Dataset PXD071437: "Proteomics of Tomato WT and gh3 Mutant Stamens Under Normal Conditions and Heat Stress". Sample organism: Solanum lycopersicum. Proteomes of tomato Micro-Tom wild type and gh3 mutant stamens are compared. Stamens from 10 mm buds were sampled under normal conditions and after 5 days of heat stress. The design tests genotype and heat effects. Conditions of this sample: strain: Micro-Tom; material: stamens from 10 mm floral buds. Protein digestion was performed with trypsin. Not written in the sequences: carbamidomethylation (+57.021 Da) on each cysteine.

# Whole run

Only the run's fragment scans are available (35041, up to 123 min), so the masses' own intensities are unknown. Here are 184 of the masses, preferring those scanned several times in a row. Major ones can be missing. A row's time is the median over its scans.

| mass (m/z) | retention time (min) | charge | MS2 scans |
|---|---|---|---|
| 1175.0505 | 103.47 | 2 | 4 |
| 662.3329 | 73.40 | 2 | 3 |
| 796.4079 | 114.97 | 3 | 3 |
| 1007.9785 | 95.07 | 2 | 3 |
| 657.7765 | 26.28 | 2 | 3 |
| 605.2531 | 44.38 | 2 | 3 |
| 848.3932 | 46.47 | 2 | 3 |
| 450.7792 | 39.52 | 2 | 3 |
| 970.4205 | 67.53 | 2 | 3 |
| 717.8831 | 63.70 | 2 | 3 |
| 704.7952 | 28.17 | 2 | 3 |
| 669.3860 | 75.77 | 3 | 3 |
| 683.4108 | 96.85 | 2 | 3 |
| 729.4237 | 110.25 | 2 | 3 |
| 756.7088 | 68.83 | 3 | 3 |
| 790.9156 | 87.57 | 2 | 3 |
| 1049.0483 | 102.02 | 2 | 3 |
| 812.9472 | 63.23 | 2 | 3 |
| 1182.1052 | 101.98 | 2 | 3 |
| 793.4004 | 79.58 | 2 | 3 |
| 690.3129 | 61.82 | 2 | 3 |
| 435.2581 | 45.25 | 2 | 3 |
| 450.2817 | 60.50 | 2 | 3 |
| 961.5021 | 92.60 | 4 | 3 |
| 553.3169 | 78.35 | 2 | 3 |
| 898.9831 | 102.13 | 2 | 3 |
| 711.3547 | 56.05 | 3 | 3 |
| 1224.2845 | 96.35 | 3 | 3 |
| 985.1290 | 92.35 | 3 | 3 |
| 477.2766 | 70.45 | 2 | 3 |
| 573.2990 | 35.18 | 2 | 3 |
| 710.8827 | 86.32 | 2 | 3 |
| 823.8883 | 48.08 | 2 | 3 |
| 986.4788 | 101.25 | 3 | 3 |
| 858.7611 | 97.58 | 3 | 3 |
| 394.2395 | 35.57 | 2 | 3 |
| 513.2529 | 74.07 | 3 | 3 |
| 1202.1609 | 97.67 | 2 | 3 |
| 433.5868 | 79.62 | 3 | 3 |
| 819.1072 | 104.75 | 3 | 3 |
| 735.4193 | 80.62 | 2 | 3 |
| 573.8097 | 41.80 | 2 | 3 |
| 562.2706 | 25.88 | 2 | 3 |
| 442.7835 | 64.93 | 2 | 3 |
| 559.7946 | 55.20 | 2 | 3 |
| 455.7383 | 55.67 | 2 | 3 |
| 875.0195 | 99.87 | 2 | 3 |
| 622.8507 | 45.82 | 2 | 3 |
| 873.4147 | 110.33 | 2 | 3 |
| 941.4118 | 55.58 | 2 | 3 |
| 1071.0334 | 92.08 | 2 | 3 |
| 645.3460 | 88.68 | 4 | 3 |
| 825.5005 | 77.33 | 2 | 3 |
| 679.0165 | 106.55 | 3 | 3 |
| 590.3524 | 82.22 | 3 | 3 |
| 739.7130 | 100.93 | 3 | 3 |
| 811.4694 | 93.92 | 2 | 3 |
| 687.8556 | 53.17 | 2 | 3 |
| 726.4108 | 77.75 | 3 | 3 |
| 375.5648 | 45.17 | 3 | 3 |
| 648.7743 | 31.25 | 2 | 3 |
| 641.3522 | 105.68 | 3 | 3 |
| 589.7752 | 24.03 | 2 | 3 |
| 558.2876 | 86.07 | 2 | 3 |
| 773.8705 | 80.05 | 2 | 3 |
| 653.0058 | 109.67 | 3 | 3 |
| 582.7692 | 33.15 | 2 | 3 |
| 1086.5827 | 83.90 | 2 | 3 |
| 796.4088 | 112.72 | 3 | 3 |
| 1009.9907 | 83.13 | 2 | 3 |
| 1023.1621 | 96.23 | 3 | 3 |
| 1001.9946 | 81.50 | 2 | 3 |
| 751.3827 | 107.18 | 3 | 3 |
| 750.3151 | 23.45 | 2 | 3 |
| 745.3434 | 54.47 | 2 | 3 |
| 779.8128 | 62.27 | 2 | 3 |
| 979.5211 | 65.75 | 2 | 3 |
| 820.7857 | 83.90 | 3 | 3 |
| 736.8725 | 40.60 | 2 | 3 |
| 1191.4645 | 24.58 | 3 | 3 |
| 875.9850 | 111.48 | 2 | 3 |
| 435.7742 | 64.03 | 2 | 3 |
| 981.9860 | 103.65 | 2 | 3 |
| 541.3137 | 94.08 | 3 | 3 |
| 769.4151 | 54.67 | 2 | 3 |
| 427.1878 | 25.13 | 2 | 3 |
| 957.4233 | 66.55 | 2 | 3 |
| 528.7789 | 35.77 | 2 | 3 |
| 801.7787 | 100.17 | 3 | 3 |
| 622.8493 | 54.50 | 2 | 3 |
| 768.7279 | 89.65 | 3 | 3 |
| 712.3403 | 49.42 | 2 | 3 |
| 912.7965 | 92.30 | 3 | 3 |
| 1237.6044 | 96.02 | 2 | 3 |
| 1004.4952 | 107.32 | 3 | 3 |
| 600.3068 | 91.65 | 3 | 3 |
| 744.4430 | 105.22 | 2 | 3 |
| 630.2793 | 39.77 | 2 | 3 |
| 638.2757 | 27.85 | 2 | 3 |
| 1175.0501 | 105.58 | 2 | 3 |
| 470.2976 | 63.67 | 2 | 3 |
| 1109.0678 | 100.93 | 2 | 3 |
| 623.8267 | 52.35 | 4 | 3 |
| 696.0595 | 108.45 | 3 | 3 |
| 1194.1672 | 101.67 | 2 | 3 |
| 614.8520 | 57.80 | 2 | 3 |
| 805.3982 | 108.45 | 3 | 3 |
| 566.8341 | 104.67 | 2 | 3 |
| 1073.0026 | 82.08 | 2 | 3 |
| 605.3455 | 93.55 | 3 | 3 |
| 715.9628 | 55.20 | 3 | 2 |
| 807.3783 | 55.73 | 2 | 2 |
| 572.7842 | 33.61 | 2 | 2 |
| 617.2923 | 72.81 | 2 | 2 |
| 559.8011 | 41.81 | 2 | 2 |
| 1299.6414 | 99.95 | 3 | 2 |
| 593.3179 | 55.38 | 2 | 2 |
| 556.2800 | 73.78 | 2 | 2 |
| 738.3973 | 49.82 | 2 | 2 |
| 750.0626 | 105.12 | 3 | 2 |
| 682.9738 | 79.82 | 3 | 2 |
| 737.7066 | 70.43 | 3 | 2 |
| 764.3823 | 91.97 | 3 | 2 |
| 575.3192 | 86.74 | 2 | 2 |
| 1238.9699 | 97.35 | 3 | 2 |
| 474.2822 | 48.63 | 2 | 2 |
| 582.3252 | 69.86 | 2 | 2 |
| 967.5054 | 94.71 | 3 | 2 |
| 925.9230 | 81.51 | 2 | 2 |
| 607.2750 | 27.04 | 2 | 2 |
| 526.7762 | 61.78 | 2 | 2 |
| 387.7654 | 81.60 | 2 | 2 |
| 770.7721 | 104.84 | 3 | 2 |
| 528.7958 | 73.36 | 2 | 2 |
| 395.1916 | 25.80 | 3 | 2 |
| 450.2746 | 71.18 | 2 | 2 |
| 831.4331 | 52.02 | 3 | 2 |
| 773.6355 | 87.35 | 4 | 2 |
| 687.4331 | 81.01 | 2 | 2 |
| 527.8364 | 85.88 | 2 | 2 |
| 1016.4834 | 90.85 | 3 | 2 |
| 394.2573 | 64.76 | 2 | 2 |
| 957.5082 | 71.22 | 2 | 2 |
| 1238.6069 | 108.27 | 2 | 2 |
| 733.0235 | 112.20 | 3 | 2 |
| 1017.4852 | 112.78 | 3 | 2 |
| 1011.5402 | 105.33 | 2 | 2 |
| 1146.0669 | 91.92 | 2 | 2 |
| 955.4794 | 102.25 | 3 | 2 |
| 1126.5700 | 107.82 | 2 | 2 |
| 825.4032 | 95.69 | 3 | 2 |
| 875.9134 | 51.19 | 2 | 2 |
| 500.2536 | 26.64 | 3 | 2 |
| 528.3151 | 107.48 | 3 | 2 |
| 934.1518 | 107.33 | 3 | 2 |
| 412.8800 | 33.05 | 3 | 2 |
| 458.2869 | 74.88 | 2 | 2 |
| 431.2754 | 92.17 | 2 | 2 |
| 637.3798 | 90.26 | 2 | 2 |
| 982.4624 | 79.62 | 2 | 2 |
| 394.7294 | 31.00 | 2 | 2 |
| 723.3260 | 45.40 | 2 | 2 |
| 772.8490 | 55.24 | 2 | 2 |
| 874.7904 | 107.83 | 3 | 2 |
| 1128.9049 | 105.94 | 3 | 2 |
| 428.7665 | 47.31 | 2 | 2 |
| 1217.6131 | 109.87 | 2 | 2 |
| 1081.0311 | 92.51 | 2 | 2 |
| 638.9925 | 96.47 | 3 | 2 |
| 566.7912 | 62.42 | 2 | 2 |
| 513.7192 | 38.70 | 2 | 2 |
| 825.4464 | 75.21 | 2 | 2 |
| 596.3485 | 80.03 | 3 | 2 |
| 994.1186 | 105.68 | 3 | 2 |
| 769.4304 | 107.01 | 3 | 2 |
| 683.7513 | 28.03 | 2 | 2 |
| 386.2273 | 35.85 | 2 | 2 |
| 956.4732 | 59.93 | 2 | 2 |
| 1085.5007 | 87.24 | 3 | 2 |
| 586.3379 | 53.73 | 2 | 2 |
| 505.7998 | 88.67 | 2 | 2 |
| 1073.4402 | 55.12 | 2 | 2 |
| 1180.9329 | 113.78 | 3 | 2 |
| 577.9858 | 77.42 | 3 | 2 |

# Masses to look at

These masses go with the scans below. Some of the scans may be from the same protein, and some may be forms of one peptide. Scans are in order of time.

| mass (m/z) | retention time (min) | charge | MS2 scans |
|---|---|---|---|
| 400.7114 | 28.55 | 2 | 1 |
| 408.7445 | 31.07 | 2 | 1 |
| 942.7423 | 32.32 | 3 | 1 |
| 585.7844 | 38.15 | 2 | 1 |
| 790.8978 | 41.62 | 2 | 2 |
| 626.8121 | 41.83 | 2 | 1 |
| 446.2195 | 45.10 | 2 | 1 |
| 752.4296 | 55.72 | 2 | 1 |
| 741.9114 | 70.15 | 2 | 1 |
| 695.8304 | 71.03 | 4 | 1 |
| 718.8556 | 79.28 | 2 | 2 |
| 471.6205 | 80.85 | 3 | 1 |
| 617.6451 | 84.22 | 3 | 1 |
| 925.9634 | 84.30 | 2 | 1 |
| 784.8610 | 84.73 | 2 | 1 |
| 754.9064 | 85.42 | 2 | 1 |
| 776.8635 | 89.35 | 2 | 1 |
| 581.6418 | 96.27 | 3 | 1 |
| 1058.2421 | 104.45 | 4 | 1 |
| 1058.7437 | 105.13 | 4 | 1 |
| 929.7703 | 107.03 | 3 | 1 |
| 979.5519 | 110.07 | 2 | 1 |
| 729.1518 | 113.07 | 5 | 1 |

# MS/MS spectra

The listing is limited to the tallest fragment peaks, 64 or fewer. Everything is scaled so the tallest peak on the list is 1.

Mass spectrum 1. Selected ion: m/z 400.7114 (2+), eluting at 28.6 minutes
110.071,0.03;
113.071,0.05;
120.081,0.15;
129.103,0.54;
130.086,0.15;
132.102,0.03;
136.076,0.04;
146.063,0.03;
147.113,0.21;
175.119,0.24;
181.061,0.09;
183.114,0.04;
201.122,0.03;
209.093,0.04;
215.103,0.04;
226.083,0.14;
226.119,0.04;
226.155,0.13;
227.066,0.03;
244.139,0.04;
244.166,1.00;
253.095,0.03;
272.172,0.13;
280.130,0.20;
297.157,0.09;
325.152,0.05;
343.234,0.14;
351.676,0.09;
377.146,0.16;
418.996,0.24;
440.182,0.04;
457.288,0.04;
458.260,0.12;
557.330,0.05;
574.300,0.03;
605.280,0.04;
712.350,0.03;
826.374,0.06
What each peak is: 129.103 (y1-H2O) | 130.086 (y1-NH3) | 147.113 (y1) | 215.103 (internal VD) | 226.083 (b2-H2O) | 226.155 (y2-H2O) | 227.066 (b2-NH3) | 244.166 (y2) | 325.152 (b3-H2O) | 343.234 (y3) | 440.182 (b4-H2O) | 458.260 (y4) | 557.330 (y5)
Call: ENVDVPK (confident, 99%)
From: Pectinesterase/pectinesterase inhibitor U1 (PMEU1, Q43143)

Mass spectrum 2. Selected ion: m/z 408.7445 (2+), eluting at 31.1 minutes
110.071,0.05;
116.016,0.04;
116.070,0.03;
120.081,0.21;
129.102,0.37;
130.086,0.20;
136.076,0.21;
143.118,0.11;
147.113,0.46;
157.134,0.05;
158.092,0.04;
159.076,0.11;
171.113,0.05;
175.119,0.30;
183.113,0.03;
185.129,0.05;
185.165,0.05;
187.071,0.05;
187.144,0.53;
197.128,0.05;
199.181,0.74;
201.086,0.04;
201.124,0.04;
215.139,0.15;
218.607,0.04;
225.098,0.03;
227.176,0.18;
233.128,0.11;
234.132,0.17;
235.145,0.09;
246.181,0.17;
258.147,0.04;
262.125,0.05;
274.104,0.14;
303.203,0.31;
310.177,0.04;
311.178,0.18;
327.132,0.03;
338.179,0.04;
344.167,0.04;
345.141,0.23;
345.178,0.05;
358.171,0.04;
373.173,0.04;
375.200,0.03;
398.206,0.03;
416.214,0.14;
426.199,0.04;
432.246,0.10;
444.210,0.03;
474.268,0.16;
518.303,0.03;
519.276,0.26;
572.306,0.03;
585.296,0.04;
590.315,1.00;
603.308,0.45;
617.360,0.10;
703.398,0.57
What each peak is: 129.102 (y1-H2O) | 130.086 (y1-NH3) | 147.113 (y1) | 157.134 (internal LA-CO) | 159.076 (internal AS) | 185.129 (internal LA) | 187.071 (internal EG) | 199.181 (a2) | 227.176 (b2) | 246.181 (y2) | 274.104 (internal SEG) | 303.203 (y3) | 345.141 (internal ASEG) | 373.173 (internal SEGV) | 432.246 (y4) | 519.276 (y5) | 572.306 (y6-H2O) | 590.315 (y6) | 703.398 (y7)
Call: ILASEGVK (confident, 99%)
From: Mitochondrial carrier protein (LOC101262875, B1N662)

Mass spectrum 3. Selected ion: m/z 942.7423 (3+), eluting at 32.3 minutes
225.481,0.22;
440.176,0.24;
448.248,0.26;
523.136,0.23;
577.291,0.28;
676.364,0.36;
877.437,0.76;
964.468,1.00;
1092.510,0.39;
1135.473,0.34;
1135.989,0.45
What each peak is: 448.248 (y4) | 577.291 (y5) | 676.364 (y6) | 877.437 (y8) | 964.468 (y9) | 1092.510 (y10) | 1135.473 (y21++)
Call: VSGPSESDADKENSSEDQSSNVESVSR (probable, 90%)
From: Protein NEOXANTHIN-DEFICIENT 1 (NXD1, K4DEY3)

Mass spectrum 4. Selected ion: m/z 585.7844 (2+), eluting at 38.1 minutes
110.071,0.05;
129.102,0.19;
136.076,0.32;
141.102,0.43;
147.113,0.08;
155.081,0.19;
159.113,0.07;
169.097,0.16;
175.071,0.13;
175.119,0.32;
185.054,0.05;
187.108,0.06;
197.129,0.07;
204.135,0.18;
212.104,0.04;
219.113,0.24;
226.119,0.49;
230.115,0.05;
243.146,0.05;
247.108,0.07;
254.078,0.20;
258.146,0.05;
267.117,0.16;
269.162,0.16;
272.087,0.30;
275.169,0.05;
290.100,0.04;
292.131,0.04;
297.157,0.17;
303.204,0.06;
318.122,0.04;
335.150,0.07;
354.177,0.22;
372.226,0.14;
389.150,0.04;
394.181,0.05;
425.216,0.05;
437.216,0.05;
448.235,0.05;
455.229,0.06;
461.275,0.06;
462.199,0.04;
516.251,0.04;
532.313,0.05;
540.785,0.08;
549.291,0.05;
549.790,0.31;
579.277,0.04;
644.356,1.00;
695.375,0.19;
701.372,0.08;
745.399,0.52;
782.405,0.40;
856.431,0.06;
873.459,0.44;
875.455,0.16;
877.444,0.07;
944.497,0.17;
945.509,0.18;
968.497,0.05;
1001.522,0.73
What each peak is: 129.102 (y1-H2O) | 136.076 (Y immonium) | 147.113 (y1) | 175.071 (a2) | 185.054 (b2-H2O) | 187.108 (y2-NH3) | 204.135 (y2) | 212.104 (internal ASA-H2O) | 230.115 (internal ASA) | 258.146 (y6-NH3++) | 272.087 (b3-H2O) | 290.100 (b3) | 303.204 (y3) | 461.275 (y5) | 532.313 (y6) | 695.375 (y7) | 782.405 (y8) | 968.497 (y10)
Call: DSSVSYASAVGK (confident, 99%)
From: Protein MEMO1 (LOC101265261, A0A3Q7HKE6)
Likely interfering peptide: APGAQTPVICR, 2+, precursor 585.31. Ions: 169.097 (b2) | 175.119 (y1) | 226.119 (b3) | 297.157 (b4) | 335.150 (y2) | 425.216 (b5) | 448.235 (y3) | 644.356 (y5) | 873.459 (y7) | 944.497 (y8) | 1001.522 (y9)

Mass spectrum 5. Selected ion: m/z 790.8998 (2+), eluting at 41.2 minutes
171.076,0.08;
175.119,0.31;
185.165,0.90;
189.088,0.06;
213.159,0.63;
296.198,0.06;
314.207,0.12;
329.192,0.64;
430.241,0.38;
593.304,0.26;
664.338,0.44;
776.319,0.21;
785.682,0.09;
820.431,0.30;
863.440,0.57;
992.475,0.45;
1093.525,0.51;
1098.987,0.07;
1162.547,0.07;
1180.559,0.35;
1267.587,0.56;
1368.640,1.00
What each peak is: 171.076 (internal TS-H2O) | 175.119 (y1) | 185.165 (a2) | 189.088 (internal TS) | 213.159 (b2) | 296.198 (b3-H2O) | 314.207 (b3) | 329.192 (y3) | 430.241 (y4) | 593.304 (y5) | 664.338 (y6) | 863.440 (y8) | 992.475 (y9) | 1093.525 (y10) | 1162.547 (y11-H2O) | 1180.559 (y11) | 1267.587 (y12) | 1368.640 (y13)
Call: VITSSTEAQAYTPGR (confident, 99%)
From: Pectinesterase/pectinesterase inhibitor U1 (PMEU1, Q43143)

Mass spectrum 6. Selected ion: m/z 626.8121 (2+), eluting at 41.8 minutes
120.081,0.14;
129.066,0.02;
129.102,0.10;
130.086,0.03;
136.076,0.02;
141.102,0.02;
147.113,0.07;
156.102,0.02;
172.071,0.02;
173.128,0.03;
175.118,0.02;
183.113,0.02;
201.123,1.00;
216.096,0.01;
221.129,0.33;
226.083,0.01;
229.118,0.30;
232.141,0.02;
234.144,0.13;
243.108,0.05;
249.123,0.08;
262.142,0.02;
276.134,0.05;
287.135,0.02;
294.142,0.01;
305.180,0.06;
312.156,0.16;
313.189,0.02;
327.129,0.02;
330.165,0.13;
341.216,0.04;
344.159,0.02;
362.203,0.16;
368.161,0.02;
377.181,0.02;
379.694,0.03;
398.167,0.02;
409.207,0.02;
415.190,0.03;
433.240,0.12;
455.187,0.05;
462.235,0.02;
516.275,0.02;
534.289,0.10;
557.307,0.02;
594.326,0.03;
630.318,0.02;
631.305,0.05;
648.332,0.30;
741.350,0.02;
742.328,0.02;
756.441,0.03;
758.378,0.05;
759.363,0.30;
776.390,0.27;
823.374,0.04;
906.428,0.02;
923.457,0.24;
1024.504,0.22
What each peak is: 120.081 (F immonium) | 129.066 (internal AG) | 129.102 (y1-H2O) | 130.086 (y1-NH3) | 147.113 (y1) | 201.123 (a2) | 216.096 (internal NT) | 221.129 (internal TF-CO) | 229.118 (b2) | 234.144 (y2) | 243.108 (internal QN) | 249.123 (internal TF) | 276.134 (internal FQ) | 287.135 (internal NTA) | 305.180 (y3) | 312.156 (b3-H2O) | 330.165 (b3) | 344.159 (internal QNT) | 362.203 (y4) | 377.181 (internal TFQ) | 379.694 (y8-H2O++) | 415.190 (internal QNTA) | 433.240 (y5) | 462.235 (y9++) | 516.275 (y6-H2O) | 534.289 (y6) | 630.318 (y7-H2O) | 631.305 (y7-NH3) | 648.332 (y7) | 758.378 (y8-H2O) | 759.363 (y8-NH3) | 776.390 (y8) | 906.428 (y9-NH3) | 923.457 (y9) | 1024.504 (y10)
Call: DITFQNTAGASK (confident, 99%)
From: Pectinesterase/pectinesterase inhibitor U1 (PMEU1, Q43143)

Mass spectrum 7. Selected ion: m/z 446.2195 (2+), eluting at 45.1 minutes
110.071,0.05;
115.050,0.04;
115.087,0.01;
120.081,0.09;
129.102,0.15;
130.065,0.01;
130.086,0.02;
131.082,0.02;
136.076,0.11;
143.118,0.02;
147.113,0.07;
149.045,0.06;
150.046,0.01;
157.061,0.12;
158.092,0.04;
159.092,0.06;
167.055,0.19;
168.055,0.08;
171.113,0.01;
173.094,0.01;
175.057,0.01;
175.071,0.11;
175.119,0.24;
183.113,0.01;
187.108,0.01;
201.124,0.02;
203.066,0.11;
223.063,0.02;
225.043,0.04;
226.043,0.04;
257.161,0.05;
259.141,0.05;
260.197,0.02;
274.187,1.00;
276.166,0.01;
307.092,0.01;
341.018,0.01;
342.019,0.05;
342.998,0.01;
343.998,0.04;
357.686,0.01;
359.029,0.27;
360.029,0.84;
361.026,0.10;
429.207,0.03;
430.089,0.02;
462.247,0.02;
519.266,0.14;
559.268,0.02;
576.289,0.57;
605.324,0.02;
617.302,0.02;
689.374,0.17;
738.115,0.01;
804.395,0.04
What each peak is: 158.092 (y1-NH3) | 159.092 (W immonium) | 175.119 (y1) | 462.247 (y3) | 519.266 (y4)
Call: KEDGTWR (unlikely, 35%)
From: Reverse transcriptase/retrotransposon-derived protein RNase H-like domain-containing protein (A0A3Q7GTG6), if the peptide is right

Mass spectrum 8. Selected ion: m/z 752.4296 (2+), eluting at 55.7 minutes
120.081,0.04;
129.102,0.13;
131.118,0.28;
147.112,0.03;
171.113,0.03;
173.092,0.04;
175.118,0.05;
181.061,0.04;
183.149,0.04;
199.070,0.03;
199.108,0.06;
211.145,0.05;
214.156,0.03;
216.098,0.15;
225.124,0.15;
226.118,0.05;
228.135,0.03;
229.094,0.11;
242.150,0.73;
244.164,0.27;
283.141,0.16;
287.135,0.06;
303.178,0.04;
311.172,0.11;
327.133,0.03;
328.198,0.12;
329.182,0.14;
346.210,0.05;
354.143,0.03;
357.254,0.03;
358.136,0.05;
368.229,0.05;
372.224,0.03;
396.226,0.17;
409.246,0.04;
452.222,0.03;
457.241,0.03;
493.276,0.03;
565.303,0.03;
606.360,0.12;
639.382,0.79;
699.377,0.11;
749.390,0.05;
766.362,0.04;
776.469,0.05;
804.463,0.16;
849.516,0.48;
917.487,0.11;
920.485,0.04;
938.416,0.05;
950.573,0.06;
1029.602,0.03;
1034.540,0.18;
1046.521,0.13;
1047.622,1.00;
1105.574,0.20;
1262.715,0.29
What each peak is: 129.102 (y1-H2O) | 147.112 (y1) | 171.113 (internal PT-CO) | 183.149 (internal PL-CO) | 199.108 (internal PT) | 211.145 (internal PL) | 214.156 (a2) | 216.098 (internal QS) | 225.124 (b2-NH3) | 226.118 (internal QP) | 242.150 (b2) | 244.164 (y2) | 283.141 (internal PGQ) | 311.172 (b3-H2O) | 329.182 (b3) | 357.254 (y3) | 368.229 (y7-NH3++) | 396.226 (internal LPGQ) | 409.246 (internal PTPL) | 457.241 (b4) | 493.276 (internal PLPGQ) | 606.360 (internal PLPGQL) | 639.382 (y6) | 849.516 (y8) | 950.573 (y9) | 1029.602 (y10-H2O) | 1047.622 (y10) | 1262.715 (y12)
Call: LQSQPTPLPGQLPK (confident, 99%)
From: Mitochondrial carrier protein (LOC101262875, B1N662)

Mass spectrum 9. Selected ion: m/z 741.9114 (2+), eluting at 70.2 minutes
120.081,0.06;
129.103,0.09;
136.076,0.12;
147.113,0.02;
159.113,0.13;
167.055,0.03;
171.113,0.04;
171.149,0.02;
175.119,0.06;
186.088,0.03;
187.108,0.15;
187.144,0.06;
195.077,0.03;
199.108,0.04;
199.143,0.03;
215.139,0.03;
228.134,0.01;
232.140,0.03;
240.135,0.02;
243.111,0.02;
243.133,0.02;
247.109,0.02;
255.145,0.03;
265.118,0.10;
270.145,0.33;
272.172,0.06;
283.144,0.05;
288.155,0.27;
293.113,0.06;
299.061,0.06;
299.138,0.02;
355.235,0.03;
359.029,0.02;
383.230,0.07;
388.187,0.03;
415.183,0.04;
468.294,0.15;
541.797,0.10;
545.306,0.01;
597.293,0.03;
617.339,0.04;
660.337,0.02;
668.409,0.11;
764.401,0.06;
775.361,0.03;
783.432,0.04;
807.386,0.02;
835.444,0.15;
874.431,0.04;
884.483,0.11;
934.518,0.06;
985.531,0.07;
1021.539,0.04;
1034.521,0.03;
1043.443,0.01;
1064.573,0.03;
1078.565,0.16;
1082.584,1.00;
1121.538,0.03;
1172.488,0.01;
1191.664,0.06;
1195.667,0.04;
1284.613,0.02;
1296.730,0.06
What each peak is: 159.113 (a2) | 171.113 (internal PT-CO) | 175.119 (y1) | 187.108 (b2) | 187.144 (internal TL-CO) | 199.108 (internal PT) | 215.139 (internal TL) | 255.145 (y2-NH3) | 270.145 (b3-H2O) | 272.172 (y2) | 288.155 (b3) | 383.230 (b4-H2O) | 415.183 (internal PTTD) | 468.294 (y4) | 541.797 (y10++) | 668.409 (y6) | 783.432 (y7) | 884.483 (y8) | 985.531 (y9) | 1064.573 (y10-H2O) | 1082.584 (y10) | 1195.667 (y11)
Call: SVTLPTTDSIPVPR (confident, 99%)
From: Protein TIC 21, chloroplastic (A0A3Q7FCL8)

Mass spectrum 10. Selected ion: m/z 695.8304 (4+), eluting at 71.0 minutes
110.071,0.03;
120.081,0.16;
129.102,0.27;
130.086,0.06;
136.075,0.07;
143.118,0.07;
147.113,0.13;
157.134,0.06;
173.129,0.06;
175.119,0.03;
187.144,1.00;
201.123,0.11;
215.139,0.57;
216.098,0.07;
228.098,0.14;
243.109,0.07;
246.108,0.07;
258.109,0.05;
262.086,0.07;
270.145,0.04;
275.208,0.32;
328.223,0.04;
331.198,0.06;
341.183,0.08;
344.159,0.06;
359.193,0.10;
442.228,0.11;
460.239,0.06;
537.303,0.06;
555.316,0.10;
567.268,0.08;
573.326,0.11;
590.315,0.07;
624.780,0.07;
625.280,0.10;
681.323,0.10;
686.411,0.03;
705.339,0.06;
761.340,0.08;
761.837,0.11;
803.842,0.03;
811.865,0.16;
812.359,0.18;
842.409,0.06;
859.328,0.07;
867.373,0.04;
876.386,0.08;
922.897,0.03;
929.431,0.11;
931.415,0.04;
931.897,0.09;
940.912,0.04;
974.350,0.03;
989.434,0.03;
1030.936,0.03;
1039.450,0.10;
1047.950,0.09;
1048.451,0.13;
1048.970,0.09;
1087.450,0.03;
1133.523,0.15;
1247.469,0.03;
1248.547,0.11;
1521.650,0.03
What each peak is: 110.071 (H immonium) | 120.081 (F immonium) | 129.102 (y1-H2O) | 130.086 (y1-NH3) | 147.113 (y1) | 173.129 (internal IS-CO) | 187.144 (a2) | 201.123 (internal IS) | 215.139 (b2) | 216.098 (internal TN) | 228.098 (internal SSA-H2O) | 243.109 (internal NQ) | 246.108 (internal SSA) | 258.109 (internal QE) | 262.086 (internal TC) | 275.208 (y2) | 328.223 (b3) | 344.159 (internal TNQ) | 359.193 (internal ISSA) | 555.316 (b6-H2O) | 567.268 (y10++) | 573.326 (b6) | 590.315 (y5) | 624.780 (y11++) | 625.280 (y11++ 13C) | 681.323 (y12++) | 686.411 (b7) | 705.339 (y6) | 761.340 (y13++) | 761.837 (y13++ 13C) | 811.865 (y14++) | 842.409 (y7) | 867.373 (y15-H2O++) | 876.386 (y15++) | 929.431 (y8) | 931.415 (y16-H2O++) | 931.897 (y16-NH3++) | 1039.450 (y18-NH3++) | 1047.950 (y18++) | 1048.451 (y18++ 13C) | 1133.523 (y10) | 1248.547 (y11) | 1521.650 (y13)
Call: TLISSAITNQETCLDGFSHDEADKK (confident, 99%)
From: Pectinesterase/pectinesterase inhibitor U1 (PMEU1, Q43143)

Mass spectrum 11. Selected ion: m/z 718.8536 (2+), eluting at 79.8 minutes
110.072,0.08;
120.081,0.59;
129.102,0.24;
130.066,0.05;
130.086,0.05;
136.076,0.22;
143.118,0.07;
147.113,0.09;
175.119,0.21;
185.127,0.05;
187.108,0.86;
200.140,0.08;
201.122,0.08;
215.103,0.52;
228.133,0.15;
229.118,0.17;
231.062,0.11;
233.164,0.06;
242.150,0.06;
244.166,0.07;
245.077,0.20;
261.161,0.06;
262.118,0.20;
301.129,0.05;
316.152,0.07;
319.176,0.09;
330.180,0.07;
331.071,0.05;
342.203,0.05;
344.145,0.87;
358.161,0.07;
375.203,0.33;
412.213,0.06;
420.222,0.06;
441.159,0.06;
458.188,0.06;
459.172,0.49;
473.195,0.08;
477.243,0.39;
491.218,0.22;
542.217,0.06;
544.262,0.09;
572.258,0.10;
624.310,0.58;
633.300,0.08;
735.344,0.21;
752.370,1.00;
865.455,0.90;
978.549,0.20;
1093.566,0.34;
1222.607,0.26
What each peak is: 120.081 (F immonium) | 175.119 (y1) | 187.108 (a2) | 201.122 (internal VE-CO) | 215.103 (b2) | 229.118 (internal VE) | 242.150 (internal IQ) | 245.077 (internal ED) | 316.152 (a3) | 319.176 (y3) | 342.203 (internal DLI) | 344.145 (b3) | 358.161 (internal EDL) | 420.222 (y4) | 441.159 (b4-H2O) | 459.172 (b4) | 477.243 (y5) | 544.262 (a5) | 572.258 (b5) | 624.310 (y6) | 735.344 (y7-NH3) | 752.370 (y7) | 865.455 (y8) | 1093.566 (y10) | 1222.607 (y11)
Call: DVEDLIQFGTSGR (confident, 99%)
From: alanine--glyoxylate transaminase (LOC101268729, A0A3Q7IIQ1)

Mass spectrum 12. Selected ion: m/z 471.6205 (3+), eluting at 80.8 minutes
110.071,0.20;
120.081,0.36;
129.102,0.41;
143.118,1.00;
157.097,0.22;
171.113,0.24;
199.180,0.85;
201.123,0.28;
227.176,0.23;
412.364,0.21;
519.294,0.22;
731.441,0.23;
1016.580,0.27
What each peak is: 129.102 (y1-H2O) | 143.118 (a2) | 157.097 (internal GV) | 171.113 (b2) | 199.180 (internal LL-CO) | 201.123 (internal VT) | 227.176 (internal LL) | 519.294 (y4) | 731.441 (y6) | 1016.580 (y9)
Call: GLLLGVELVTDRK (probable, 90%)
From: alanine--glyoxylate transaminase (LOC101268729, A0A3Q7IIQ1)

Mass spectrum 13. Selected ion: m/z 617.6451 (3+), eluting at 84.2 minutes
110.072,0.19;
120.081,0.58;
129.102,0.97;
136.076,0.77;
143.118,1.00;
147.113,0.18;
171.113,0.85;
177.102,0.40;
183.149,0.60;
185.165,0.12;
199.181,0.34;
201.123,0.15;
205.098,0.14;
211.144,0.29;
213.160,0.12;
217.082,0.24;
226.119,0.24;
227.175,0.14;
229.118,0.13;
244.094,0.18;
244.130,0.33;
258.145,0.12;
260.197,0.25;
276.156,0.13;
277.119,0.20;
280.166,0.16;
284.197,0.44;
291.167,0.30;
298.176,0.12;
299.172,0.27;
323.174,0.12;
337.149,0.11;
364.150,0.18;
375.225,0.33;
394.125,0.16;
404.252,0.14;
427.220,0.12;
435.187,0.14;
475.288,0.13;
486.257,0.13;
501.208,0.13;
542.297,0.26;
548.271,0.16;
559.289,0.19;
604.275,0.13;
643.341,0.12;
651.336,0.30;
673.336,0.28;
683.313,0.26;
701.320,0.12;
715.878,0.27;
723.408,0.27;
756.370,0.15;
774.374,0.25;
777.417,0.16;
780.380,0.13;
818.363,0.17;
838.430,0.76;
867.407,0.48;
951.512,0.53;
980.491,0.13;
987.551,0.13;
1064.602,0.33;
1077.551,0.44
What each peak is: 120.081 (F immonium) | 143.118 (a2) | 171.113 (b2) | 260.197 (y2) | 280.166 (internal PLS-H2O) | 298.176 (internal PLS) | 364.150 (internal SEF) | 375.225 (y3) | 427.220 (b8-H2O++) | 486.257 (y4-H2O) | 542.297 (b5) | 651.336 (y5) | 673.336 (b6) | 756.370 (b7-H2O) | 774.374 (b7) | 780.380 (y6) | 867.407 (y7) | 980.491 (y8) | 1077.551 (y9)
Call: GLKDQMTPLSEFEDKL (confident, 99%)
From: Elongation factor 2 (LOC101254320, A0A3Q7HMR2)

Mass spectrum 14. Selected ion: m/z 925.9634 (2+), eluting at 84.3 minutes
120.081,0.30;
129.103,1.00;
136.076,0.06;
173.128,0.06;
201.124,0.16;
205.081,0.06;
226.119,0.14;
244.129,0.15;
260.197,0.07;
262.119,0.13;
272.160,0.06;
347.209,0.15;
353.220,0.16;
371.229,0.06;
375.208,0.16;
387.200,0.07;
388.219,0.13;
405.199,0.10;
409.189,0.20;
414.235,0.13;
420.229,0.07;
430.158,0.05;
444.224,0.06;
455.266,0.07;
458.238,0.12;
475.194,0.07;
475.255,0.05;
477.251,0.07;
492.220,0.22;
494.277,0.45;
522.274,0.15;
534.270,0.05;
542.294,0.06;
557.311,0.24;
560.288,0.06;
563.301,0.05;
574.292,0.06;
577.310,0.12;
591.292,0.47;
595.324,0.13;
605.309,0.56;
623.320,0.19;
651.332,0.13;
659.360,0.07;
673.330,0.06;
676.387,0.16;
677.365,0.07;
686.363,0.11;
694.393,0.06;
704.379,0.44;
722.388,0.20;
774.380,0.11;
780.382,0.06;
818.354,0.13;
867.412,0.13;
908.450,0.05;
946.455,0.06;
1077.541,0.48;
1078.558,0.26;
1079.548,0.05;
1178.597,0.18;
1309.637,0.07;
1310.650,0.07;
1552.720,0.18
The same neutral mass as scan 13, at another charge and at about the same time. Recurring here: that scan's b5, b6, b7, y2, y5, y6, y7 and y9.
What each peak is: 120.081 (F immonium) | 260.197 (y2) | 414.235 (b4) | 542.294 (b5) | 651.332 (y5) | 673.330 (b6) | 774.380 (b7) | 780.382 (y6) | 867.412 (y7) | 1077.541 (y9) | 1178.597 (y10) | 1309.637 (y11) | 1310.650 (y11 13C) | 1552.720 (y13)
Call: GLKDQMTPLSEFEDKL (confident, 99%)
From: Elongation factor 2 (LOC101254320, A0A3Q7HMR2)

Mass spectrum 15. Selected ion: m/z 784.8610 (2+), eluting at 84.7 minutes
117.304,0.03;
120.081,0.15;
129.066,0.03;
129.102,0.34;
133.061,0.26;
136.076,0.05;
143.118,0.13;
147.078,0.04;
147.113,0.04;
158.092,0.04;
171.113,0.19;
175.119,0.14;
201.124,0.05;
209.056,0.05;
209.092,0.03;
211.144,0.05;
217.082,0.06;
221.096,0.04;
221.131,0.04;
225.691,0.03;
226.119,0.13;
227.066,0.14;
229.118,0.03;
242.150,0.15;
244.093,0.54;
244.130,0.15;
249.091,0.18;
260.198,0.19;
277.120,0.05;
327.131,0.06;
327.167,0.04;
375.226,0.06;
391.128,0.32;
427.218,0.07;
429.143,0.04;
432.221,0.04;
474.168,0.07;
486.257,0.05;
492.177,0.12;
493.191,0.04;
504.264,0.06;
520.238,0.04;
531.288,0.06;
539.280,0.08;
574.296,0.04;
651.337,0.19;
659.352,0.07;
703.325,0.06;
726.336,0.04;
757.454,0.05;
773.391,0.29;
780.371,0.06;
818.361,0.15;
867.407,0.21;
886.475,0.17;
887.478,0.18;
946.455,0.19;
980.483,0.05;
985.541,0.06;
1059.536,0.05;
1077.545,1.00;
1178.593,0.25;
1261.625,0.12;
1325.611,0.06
Compared with scan 14, this peptide measures about 282.20 Da lighter. Shared peaks include that scan's y2, y5, y6, y7, y9 and y10. Shifted by that mass: that scan's b6 to 391.128 (b3 here), b7 to 492.177 (b4 here).
What each peak is: 120.081 (F immonium) | 201.124 (internal LS) | 211.144 (internal PL) | 217.082 (internal SE) | 221.096 (internal M(+15.99)T-CO) | 227.066 (b2-NH3) | 244.093 (b2) | 244.130 (internal DK) | 249.091 (internal M(+15.99)T) | 260.198 (y2) | 277.120 (internal EF) | 327.131 (b3-CH4SO) | 375.226 (y3) | 391.128 (b3) | 427.218 (internal PLSE) | 474.168 (b4-H2O) | 486.257 (y4-H2O) | 492.177 (b4) | 493.191 (internal SEFE) | 504.264 (y4) | 520.238 (internal FEDK) | 539.280 (y9++) | 651.337 (y5) | 703.325 (internal PLSEFE) | 780.371 (y6) | 867.407 (y7) | 980.483 (y8) | 1059.536 (y9-H2O) | 1077.545 (y9) | 1178.593 (y10) | 1261.625 (y11-CH4SO) | 1325.611 (y11)
Call: DQM(+15.99)TPLSEFEDKL (confident, 99%)
From: Elongation factor 2 (LOC101254320, A0A3Q7HMR2)

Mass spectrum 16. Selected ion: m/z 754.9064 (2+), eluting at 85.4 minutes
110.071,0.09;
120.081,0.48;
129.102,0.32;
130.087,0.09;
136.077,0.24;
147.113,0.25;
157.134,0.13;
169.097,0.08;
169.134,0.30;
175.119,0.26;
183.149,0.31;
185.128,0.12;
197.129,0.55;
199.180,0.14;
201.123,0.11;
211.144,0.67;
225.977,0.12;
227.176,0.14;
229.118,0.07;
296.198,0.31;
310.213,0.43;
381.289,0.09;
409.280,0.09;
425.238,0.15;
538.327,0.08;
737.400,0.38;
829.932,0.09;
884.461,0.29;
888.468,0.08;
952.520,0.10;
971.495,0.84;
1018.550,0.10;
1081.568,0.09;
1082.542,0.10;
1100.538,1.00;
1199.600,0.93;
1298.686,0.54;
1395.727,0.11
What each peak is: 120.081 (F immonium) | 169.134 (internal PV-CO) | 175.119 (y1) | 183.149 (a2) | 197.129 (internal PV) | 201.123 (internal VE-CO) | 211.144 (b2) | 229.118 (internal VE) | 296.198 (internal PVV) | 310.213 (b3) | 381.289 (a4) | 409.280 (b4) | 425.238 (internal PVVE) | 538.327 (b5) | 737.400 (y7) | 884.461 (y8) | 971.495 (y9) | 1100.538 (y10) | 1199.600 (y11) | 1298.686 (y12) | 1395.727 (y13)
Call: LPVVESFGFSGTLR (confident, 99%)
From: Elongation factor 2 (LOC101254320, A0A3Q7HMR2)

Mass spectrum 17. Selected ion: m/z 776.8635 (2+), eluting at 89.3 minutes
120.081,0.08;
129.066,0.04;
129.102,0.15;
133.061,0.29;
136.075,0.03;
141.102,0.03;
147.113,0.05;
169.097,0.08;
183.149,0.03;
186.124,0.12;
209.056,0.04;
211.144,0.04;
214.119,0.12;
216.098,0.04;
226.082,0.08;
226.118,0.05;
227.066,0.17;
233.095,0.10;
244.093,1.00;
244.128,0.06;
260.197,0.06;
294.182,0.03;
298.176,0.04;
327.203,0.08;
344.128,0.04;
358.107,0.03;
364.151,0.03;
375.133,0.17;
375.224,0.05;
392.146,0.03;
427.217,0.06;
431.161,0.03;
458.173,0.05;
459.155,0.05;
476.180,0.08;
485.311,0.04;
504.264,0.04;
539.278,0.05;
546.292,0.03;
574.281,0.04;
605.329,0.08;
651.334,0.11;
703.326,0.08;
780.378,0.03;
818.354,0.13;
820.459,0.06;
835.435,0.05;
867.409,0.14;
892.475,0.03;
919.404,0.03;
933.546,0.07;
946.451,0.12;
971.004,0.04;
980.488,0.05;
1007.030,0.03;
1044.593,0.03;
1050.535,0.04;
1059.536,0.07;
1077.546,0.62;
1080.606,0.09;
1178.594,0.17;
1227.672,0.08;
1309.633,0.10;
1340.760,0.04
Compared with scan 15, this peptide measures about 15.99 Da lighter. Recurring here: scan 15's y4, y5, y6, y7, y8, y9, y9++ and y10. Moved by the same mass: scan 15's b3 to 375.133, b4 to 476.180, y11 to 1309.633.
What each peak is: 120.081 (F immonium) | 183.149 (internal PL-CO) | 211.144 (internal PL) | 216.098 (a2) | 226.082 (b2-H2O) | 227.066 (b2-NH3) | 233.095 (internal MT) | 244.093 (b2) | 244.128 (internal DK) | 260.197 (y2) | 298.176 (internal PLS) | 358.107 (b3-NH3) | 364.151 (internal SEF) | 375.133 (b3) | 375.224 (y3) | 392.146 (internal FED) | 427.217 (internal PLSE) | 458.173 (b4-H2O) | 459.155 (b4-NH3) | 476.180 (b4) | 504.264 (y4) | 539.278 (y9++) | 651.334 (y5) | 703.326 (internal PLSEFE) | 780.378 (y6) | 867.409 (y7) | 980.488 (y8) | 1059.536 (y9-H2O) | 1077.546 (y9) | 1178.594 (y10) | 1309.633 (y11)
Call: DQMTPLSEFEDKL (confident, 99%)
From: Elongation factor 2 (LOC101254320, A0A3Q7HMR2)

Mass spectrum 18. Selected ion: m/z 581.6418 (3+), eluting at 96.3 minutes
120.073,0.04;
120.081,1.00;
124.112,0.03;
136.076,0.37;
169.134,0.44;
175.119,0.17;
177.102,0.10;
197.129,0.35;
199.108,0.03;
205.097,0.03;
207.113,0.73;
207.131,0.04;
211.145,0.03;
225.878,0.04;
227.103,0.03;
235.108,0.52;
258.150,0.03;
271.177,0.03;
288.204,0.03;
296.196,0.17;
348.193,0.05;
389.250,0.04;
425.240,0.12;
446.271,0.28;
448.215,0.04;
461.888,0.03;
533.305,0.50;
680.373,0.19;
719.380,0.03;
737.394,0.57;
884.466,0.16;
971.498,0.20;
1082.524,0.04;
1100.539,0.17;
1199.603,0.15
Relative to scan 16, this peptide measures about 234.11 Da heavier. Shared peaks include that scan's y1, y7, y8, y9, y10 and y11.
What each peak is: 120.081 (F immonium) | 136.076 (Y immonium) | 169.134 (internal PV-CO) | 175.119 (y1) | 177.102 (internal FG-CO) | 197.129 (internal PV) | 205.097 (internal FG) | 207.113 (a2) | 211.145 (internal LP) | 235.108 (b2) | 258.150 (y5-H2O++) | 271.177 (y2-NH3) | 288.204 (y2) | 296.196 (internal PVV) | 348.193 (b3) | 389.250 (y3) | 425.240 (internal PVVE) | 446.271 (y4) | 533.305 (y5) | 680.373 (y6) | 719.380 (y7-H2O) | 737.394 (y7) | 884.466 (y8) | 971.498 (y9) | 1082.524 (y10-H2O) | 1100.539 (y10) | 1199.603 (y11)
Call: AYLPVVESFGFSGTLR (confident, 99%)
From: Elongation factor 2 (LOC101254320, A0A3Q7HMR2)

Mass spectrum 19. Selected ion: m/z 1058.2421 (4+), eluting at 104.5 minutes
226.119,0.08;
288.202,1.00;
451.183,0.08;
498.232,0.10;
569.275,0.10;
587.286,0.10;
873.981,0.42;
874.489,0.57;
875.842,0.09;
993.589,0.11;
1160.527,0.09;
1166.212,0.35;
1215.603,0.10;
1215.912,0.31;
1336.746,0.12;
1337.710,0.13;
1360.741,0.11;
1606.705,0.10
What each peak is: 226.119 (b3-H2O) | 288.202 (y2) | 498.232 (b6-H2O) | 569.275 (b7-H2O) | 587.286 (b7) | 873.981 (y16++) | 874.489 (y16++ 13C) | 993.589 (y8) | 1166.212 (y30+++) | 1336.746 (y12)
Call: AATSGQAFPQCVFDHWEMMSSDPLEAGSQAHQLVLDIR (possible, 60%)
From: Elongation factor 2 (LOC101254320, A0A3Q7HMR2), if the peptide is right

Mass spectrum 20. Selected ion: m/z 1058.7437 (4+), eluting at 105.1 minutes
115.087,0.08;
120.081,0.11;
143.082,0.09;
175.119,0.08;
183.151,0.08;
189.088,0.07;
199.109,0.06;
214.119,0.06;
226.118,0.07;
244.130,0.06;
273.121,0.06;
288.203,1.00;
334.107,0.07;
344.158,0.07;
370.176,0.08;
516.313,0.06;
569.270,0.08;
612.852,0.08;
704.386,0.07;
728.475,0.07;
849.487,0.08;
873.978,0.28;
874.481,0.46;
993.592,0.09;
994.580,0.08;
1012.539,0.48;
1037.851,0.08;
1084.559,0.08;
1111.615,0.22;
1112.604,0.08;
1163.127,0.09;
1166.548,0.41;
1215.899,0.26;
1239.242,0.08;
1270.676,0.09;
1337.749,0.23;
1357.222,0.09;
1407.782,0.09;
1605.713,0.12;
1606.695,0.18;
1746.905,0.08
What each peak is: 115.087 (a2) | 120.081 (F immonium) | 143.082 (b2) | 175.119 (y1) | 226.118 (b3-H2O) | 244.130 (b3) | 273.121 (internal SGQ) | 288.203 (y2) | 344.158 (internal SGQA) | 370.176 (b5-H2O) | 516.313 (y4) | 569.270 (b7-H2O) | 704.386 (y13++) | 728.475 (y6) | 873.978 (y16++) | 874.481 (y16++ 13C) | 993.592 (y8) | 1407.782 (y13)
Call: AATSGQAFPQCVFDHWEMMSSDPLEAGSQAHQLVLDIR picked at isotope +2 (possible, 60%)
From: Elongation factor 2 (LOC101254320, A0A3Q7HMR2), if the peptide is right

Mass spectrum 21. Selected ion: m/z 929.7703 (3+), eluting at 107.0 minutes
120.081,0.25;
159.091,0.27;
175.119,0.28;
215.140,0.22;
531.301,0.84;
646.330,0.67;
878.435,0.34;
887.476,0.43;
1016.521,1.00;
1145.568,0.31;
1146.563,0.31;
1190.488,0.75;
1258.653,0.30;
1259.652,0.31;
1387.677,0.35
What each peak is: 159.091 (W immonium) | 175.119 (y1) | 531.301 (y4) | 646.330 (y5) | 887.476 (y7) | 1016.521 (y8) | 1145.568 (y9) | 1146.563 (y9 13C) | 1190.488 (b11) | 1258.653 (y10) | 1259.652 (y10 13C) | 1387.677 (y11)
Call: ASHAGSWYTDNPLELEEQLDGWLR (probable, 90%)
From: Protein MEMO1 (LOC101265261, A0A3Q7HKE6)

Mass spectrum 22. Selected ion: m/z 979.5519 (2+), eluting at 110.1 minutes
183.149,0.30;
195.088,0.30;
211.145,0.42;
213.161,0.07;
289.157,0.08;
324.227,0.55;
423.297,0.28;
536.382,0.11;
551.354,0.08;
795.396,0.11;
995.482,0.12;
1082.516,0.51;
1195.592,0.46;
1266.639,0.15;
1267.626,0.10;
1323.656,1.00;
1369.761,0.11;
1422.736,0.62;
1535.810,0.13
What each peak is: 183.149 (internal PI-CO) | 211.145 (internal PI) | 213.161 (b2) | 324.227 (internal PIL) | 423.297 (b4) | 536.382 (b5) | 551.354 (internal PILVGA) | 795.396 (y7) | 995.482 (y9) | 1082.516 (y10) | 1195.592 (y11) | 1266.639 (y12) | 1323.656 (y13) | 1422.736 (y14) | 1535.810 (y15)
Call: IVPILVGALSAESEALYGR (confident, 99%)
From: Protein MEMO1 (LOC101265261, A0A3Q7HKE6)

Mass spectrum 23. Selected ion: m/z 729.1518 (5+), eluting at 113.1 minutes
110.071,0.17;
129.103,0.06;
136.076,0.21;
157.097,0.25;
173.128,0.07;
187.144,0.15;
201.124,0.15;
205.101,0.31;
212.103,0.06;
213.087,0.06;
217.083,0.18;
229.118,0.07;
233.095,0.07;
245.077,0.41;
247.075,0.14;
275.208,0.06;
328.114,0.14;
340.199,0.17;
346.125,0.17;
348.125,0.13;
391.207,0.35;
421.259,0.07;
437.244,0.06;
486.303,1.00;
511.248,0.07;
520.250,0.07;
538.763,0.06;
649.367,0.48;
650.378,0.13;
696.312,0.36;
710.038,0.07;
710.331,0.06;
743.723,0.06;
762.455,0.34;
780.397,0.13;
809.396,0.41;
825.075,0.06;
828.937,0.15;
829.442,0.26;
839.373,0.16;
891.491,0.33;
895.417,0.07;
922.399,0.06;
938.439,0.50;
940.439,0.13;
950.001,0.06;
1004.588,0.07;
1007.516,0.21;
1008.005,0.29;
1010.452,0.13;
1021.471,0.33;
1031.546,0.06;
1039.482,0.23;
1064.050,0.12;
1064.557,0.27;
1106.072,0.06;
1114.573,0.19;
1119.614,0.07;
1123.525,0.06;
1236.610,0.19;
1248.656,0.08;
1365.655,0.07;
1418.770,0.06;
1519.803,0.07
What each peak is: 110.071 (H immonium) | 129.103 (y1-H2O) | 136.076 (Y immonium) | 201.124 (internal LD-CO) | 205.101 (internal TM-CO) | 212.103 (internal PN) | 217.083 (internal DE-CO) | 229.118 (internal LD) | 233.095 (internal TM) | 245.077 (internal DE) | 247.075 (internal MD) | 275.208 (y2) | 328.114 (internal DET-H2O) | 340.199 (internal PNK) | 346.125 (internal DET) | 348.125 (internal TMD) | 421.259 (b4) | 437.244 (y7-H2O++) | 486.303 (y4) | 511.248 (b9-H2O++) | 520.250 (b9++) | 649.367 (y5) | 696.312 (b6) | 762.455 (y6) | 809.396 (b7) | 828.937 (y14++) | 829.442 (y14++ 13C) | 891.491 (y7) | 938.439 (b8) | 950.001 (y16++) | 1004.588 (y8) | 1007.516 (y17++) | 1021.471 (b9-H2O) | 1039.482 (b9) | 1064.050 (y18++) | 1064.557 (y18++ 13C) | 1106.072 (y19-NH3++) | 1114.573 (y19++) | 1119.614 (y9) | 1236.610 (y21++) | 1248.656 (y10) | 1418.770 (y12) | 1519.803 (y13)
Call: VALHDCLETMDETLDELHTAVEDLELYPNKK (confident, 99%)
From: Pectinesterase/pectinesterase inhibitor U1 (PMEU1, Q43143)

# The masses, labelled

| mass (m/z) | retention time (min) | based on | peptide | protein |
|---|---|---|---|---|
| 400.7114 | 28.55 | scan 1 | ENVDVPK | PMEU1 |
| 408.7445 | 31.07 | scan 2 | ILASEGVK | Mitochondrial carrier protein (B1N662) |
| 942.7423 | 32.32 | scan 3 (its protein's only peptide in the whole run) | VSGPSESDADKENSSEDQSSNVESVSR | NXD1 (rests on one peptide) |
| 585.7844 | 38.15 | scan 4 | DSSVSYASAVGK | Protein MEMO1 (A0A3Q7HKE6) |
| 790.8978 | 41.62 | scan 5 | VITSSTEAQAYTPGR | PMEU1 |
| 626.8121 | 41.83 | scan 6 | DITFQNTAGASK | PMEU1 |
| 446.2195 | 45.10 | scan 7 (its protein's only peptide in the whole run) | KEDGTWR (only a guess) | Reverse transcriptase/retrotransposon-derived protein RNase H-like domain-containing protein (A0A3Q7GTG6), if the peptide is right (rests on one peptide) |
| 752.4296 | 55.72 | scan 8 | LQSQPTPLPGQLPK | Mitochondrial carrier protein (B1N662) |
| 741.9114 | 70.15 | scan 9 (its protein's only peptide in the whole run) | SVTLPTTDSIPVPR | Protein TIC 21, chloroplastic (A0A3Q7FCL8) (rests on one peptide) |
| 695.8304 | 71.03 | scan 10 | TLISSAITNQETCLDGFSHDEADKK | PMEU1 |
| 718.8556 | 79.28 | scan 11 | DVEDLIQFGTSGR | alanine--glyoxylate transaminase (A0A3Q7IIQ1) |
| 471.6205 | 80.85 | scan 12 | GLLLGVELVTDRK | alanine--glyoxylate transaminase (A0A3Q7IIQ1) |
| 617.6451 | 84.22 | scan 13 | GLKDQMTPLSEFEDKL | Elongation factor 2 (A0A3Q7HMR2) |
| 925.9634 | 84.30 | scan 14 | GLKDQMTPLSEFEDKL | Elongation factor 2 (A0A3Q7HMR2) |
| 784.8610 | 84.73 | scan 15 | DQM(+15.99)TPLSEFEDKL | Elongation factor 2 (A0A3Q7HMR2) |
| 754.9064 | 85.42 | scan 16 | LPVVESFGFSGTLR | Elongation factor 2 (A0A3Q7HMR2) |
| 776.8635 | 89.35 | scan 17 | DQMTPLSEFEDKL | Elongation factor 2 (A0A3Q7HMR2) |
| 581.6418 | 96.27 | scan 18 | AYLPVVESFGFSGTLR | Elongation factor 2 (A0A3Q7HMR2) |
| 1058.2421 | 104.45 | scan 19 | AATSGQAFPQCVFDHWEMMSSDPLEAGSQAHQLVLDIR (uncertain) | Elongation factor 2 (A0A3Q7HMR2), if the peptide is right |
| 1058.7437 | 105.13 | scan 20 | AATSGQAFPQCVFDHWEMMSSDPLEAGSQAHQLVLDIR picked at isotope +2 (uncertain) | Elongation factor 2 (A0A3Q7HMR2), if the peptide is right |
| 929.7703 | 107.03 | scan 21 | ASHAGSWYTDNPLELEEQLDGWLR | Protein MEMO1 (A0A3Q7HKE6) |
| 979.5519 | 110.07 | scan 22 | IVPILVGALSAESEALYGR | Protein MEMO1 (A0A3Q7HKE6) |
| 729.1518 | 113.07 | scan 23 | VALHDCLETMDETLDELHTAVEDLELYPNKK | PMEU1 |

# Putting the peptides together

- Scans 1, 5, 6, 10 and 23: 5 peptides of Pectinesterase/pectinesterase inhibitor U1 (PMEU1, Q43143). These scans cover residues 134-164, 175-199, 312-318, 364-375 and 550-564 of its 583 residues.
- Scans 2 and 8: 2 peptides of Mitochondrial carrier protein (LOC101262875, B1N662). These scans cover residues 32-45 and 258-265 of its 297 residues.
- Scans 4, 21 and 22: 3 peptides of Protein MEMO1 (LOC101265261, A0A3Q7HKE6). These scans cover residues 7-30, 149-167 and 277-288 of its 291 residues.
- Scans 11 and 12: 2 peptides of alanine--glyoxylate transaminase (LOC101268729, A0A3Q7IIQ1). These scans cover residues 240-252 and 406-418 of its 478 residues.
- Scans 13, 14, 15, 16, 17 and 18: 4 peptides of Elongation factor 2 (LOC101254320, A0A3Q7HMR2). These scans cover residues 771-786 and 828-843 of its 843 residues. Scans 19 and 20 may belong here too.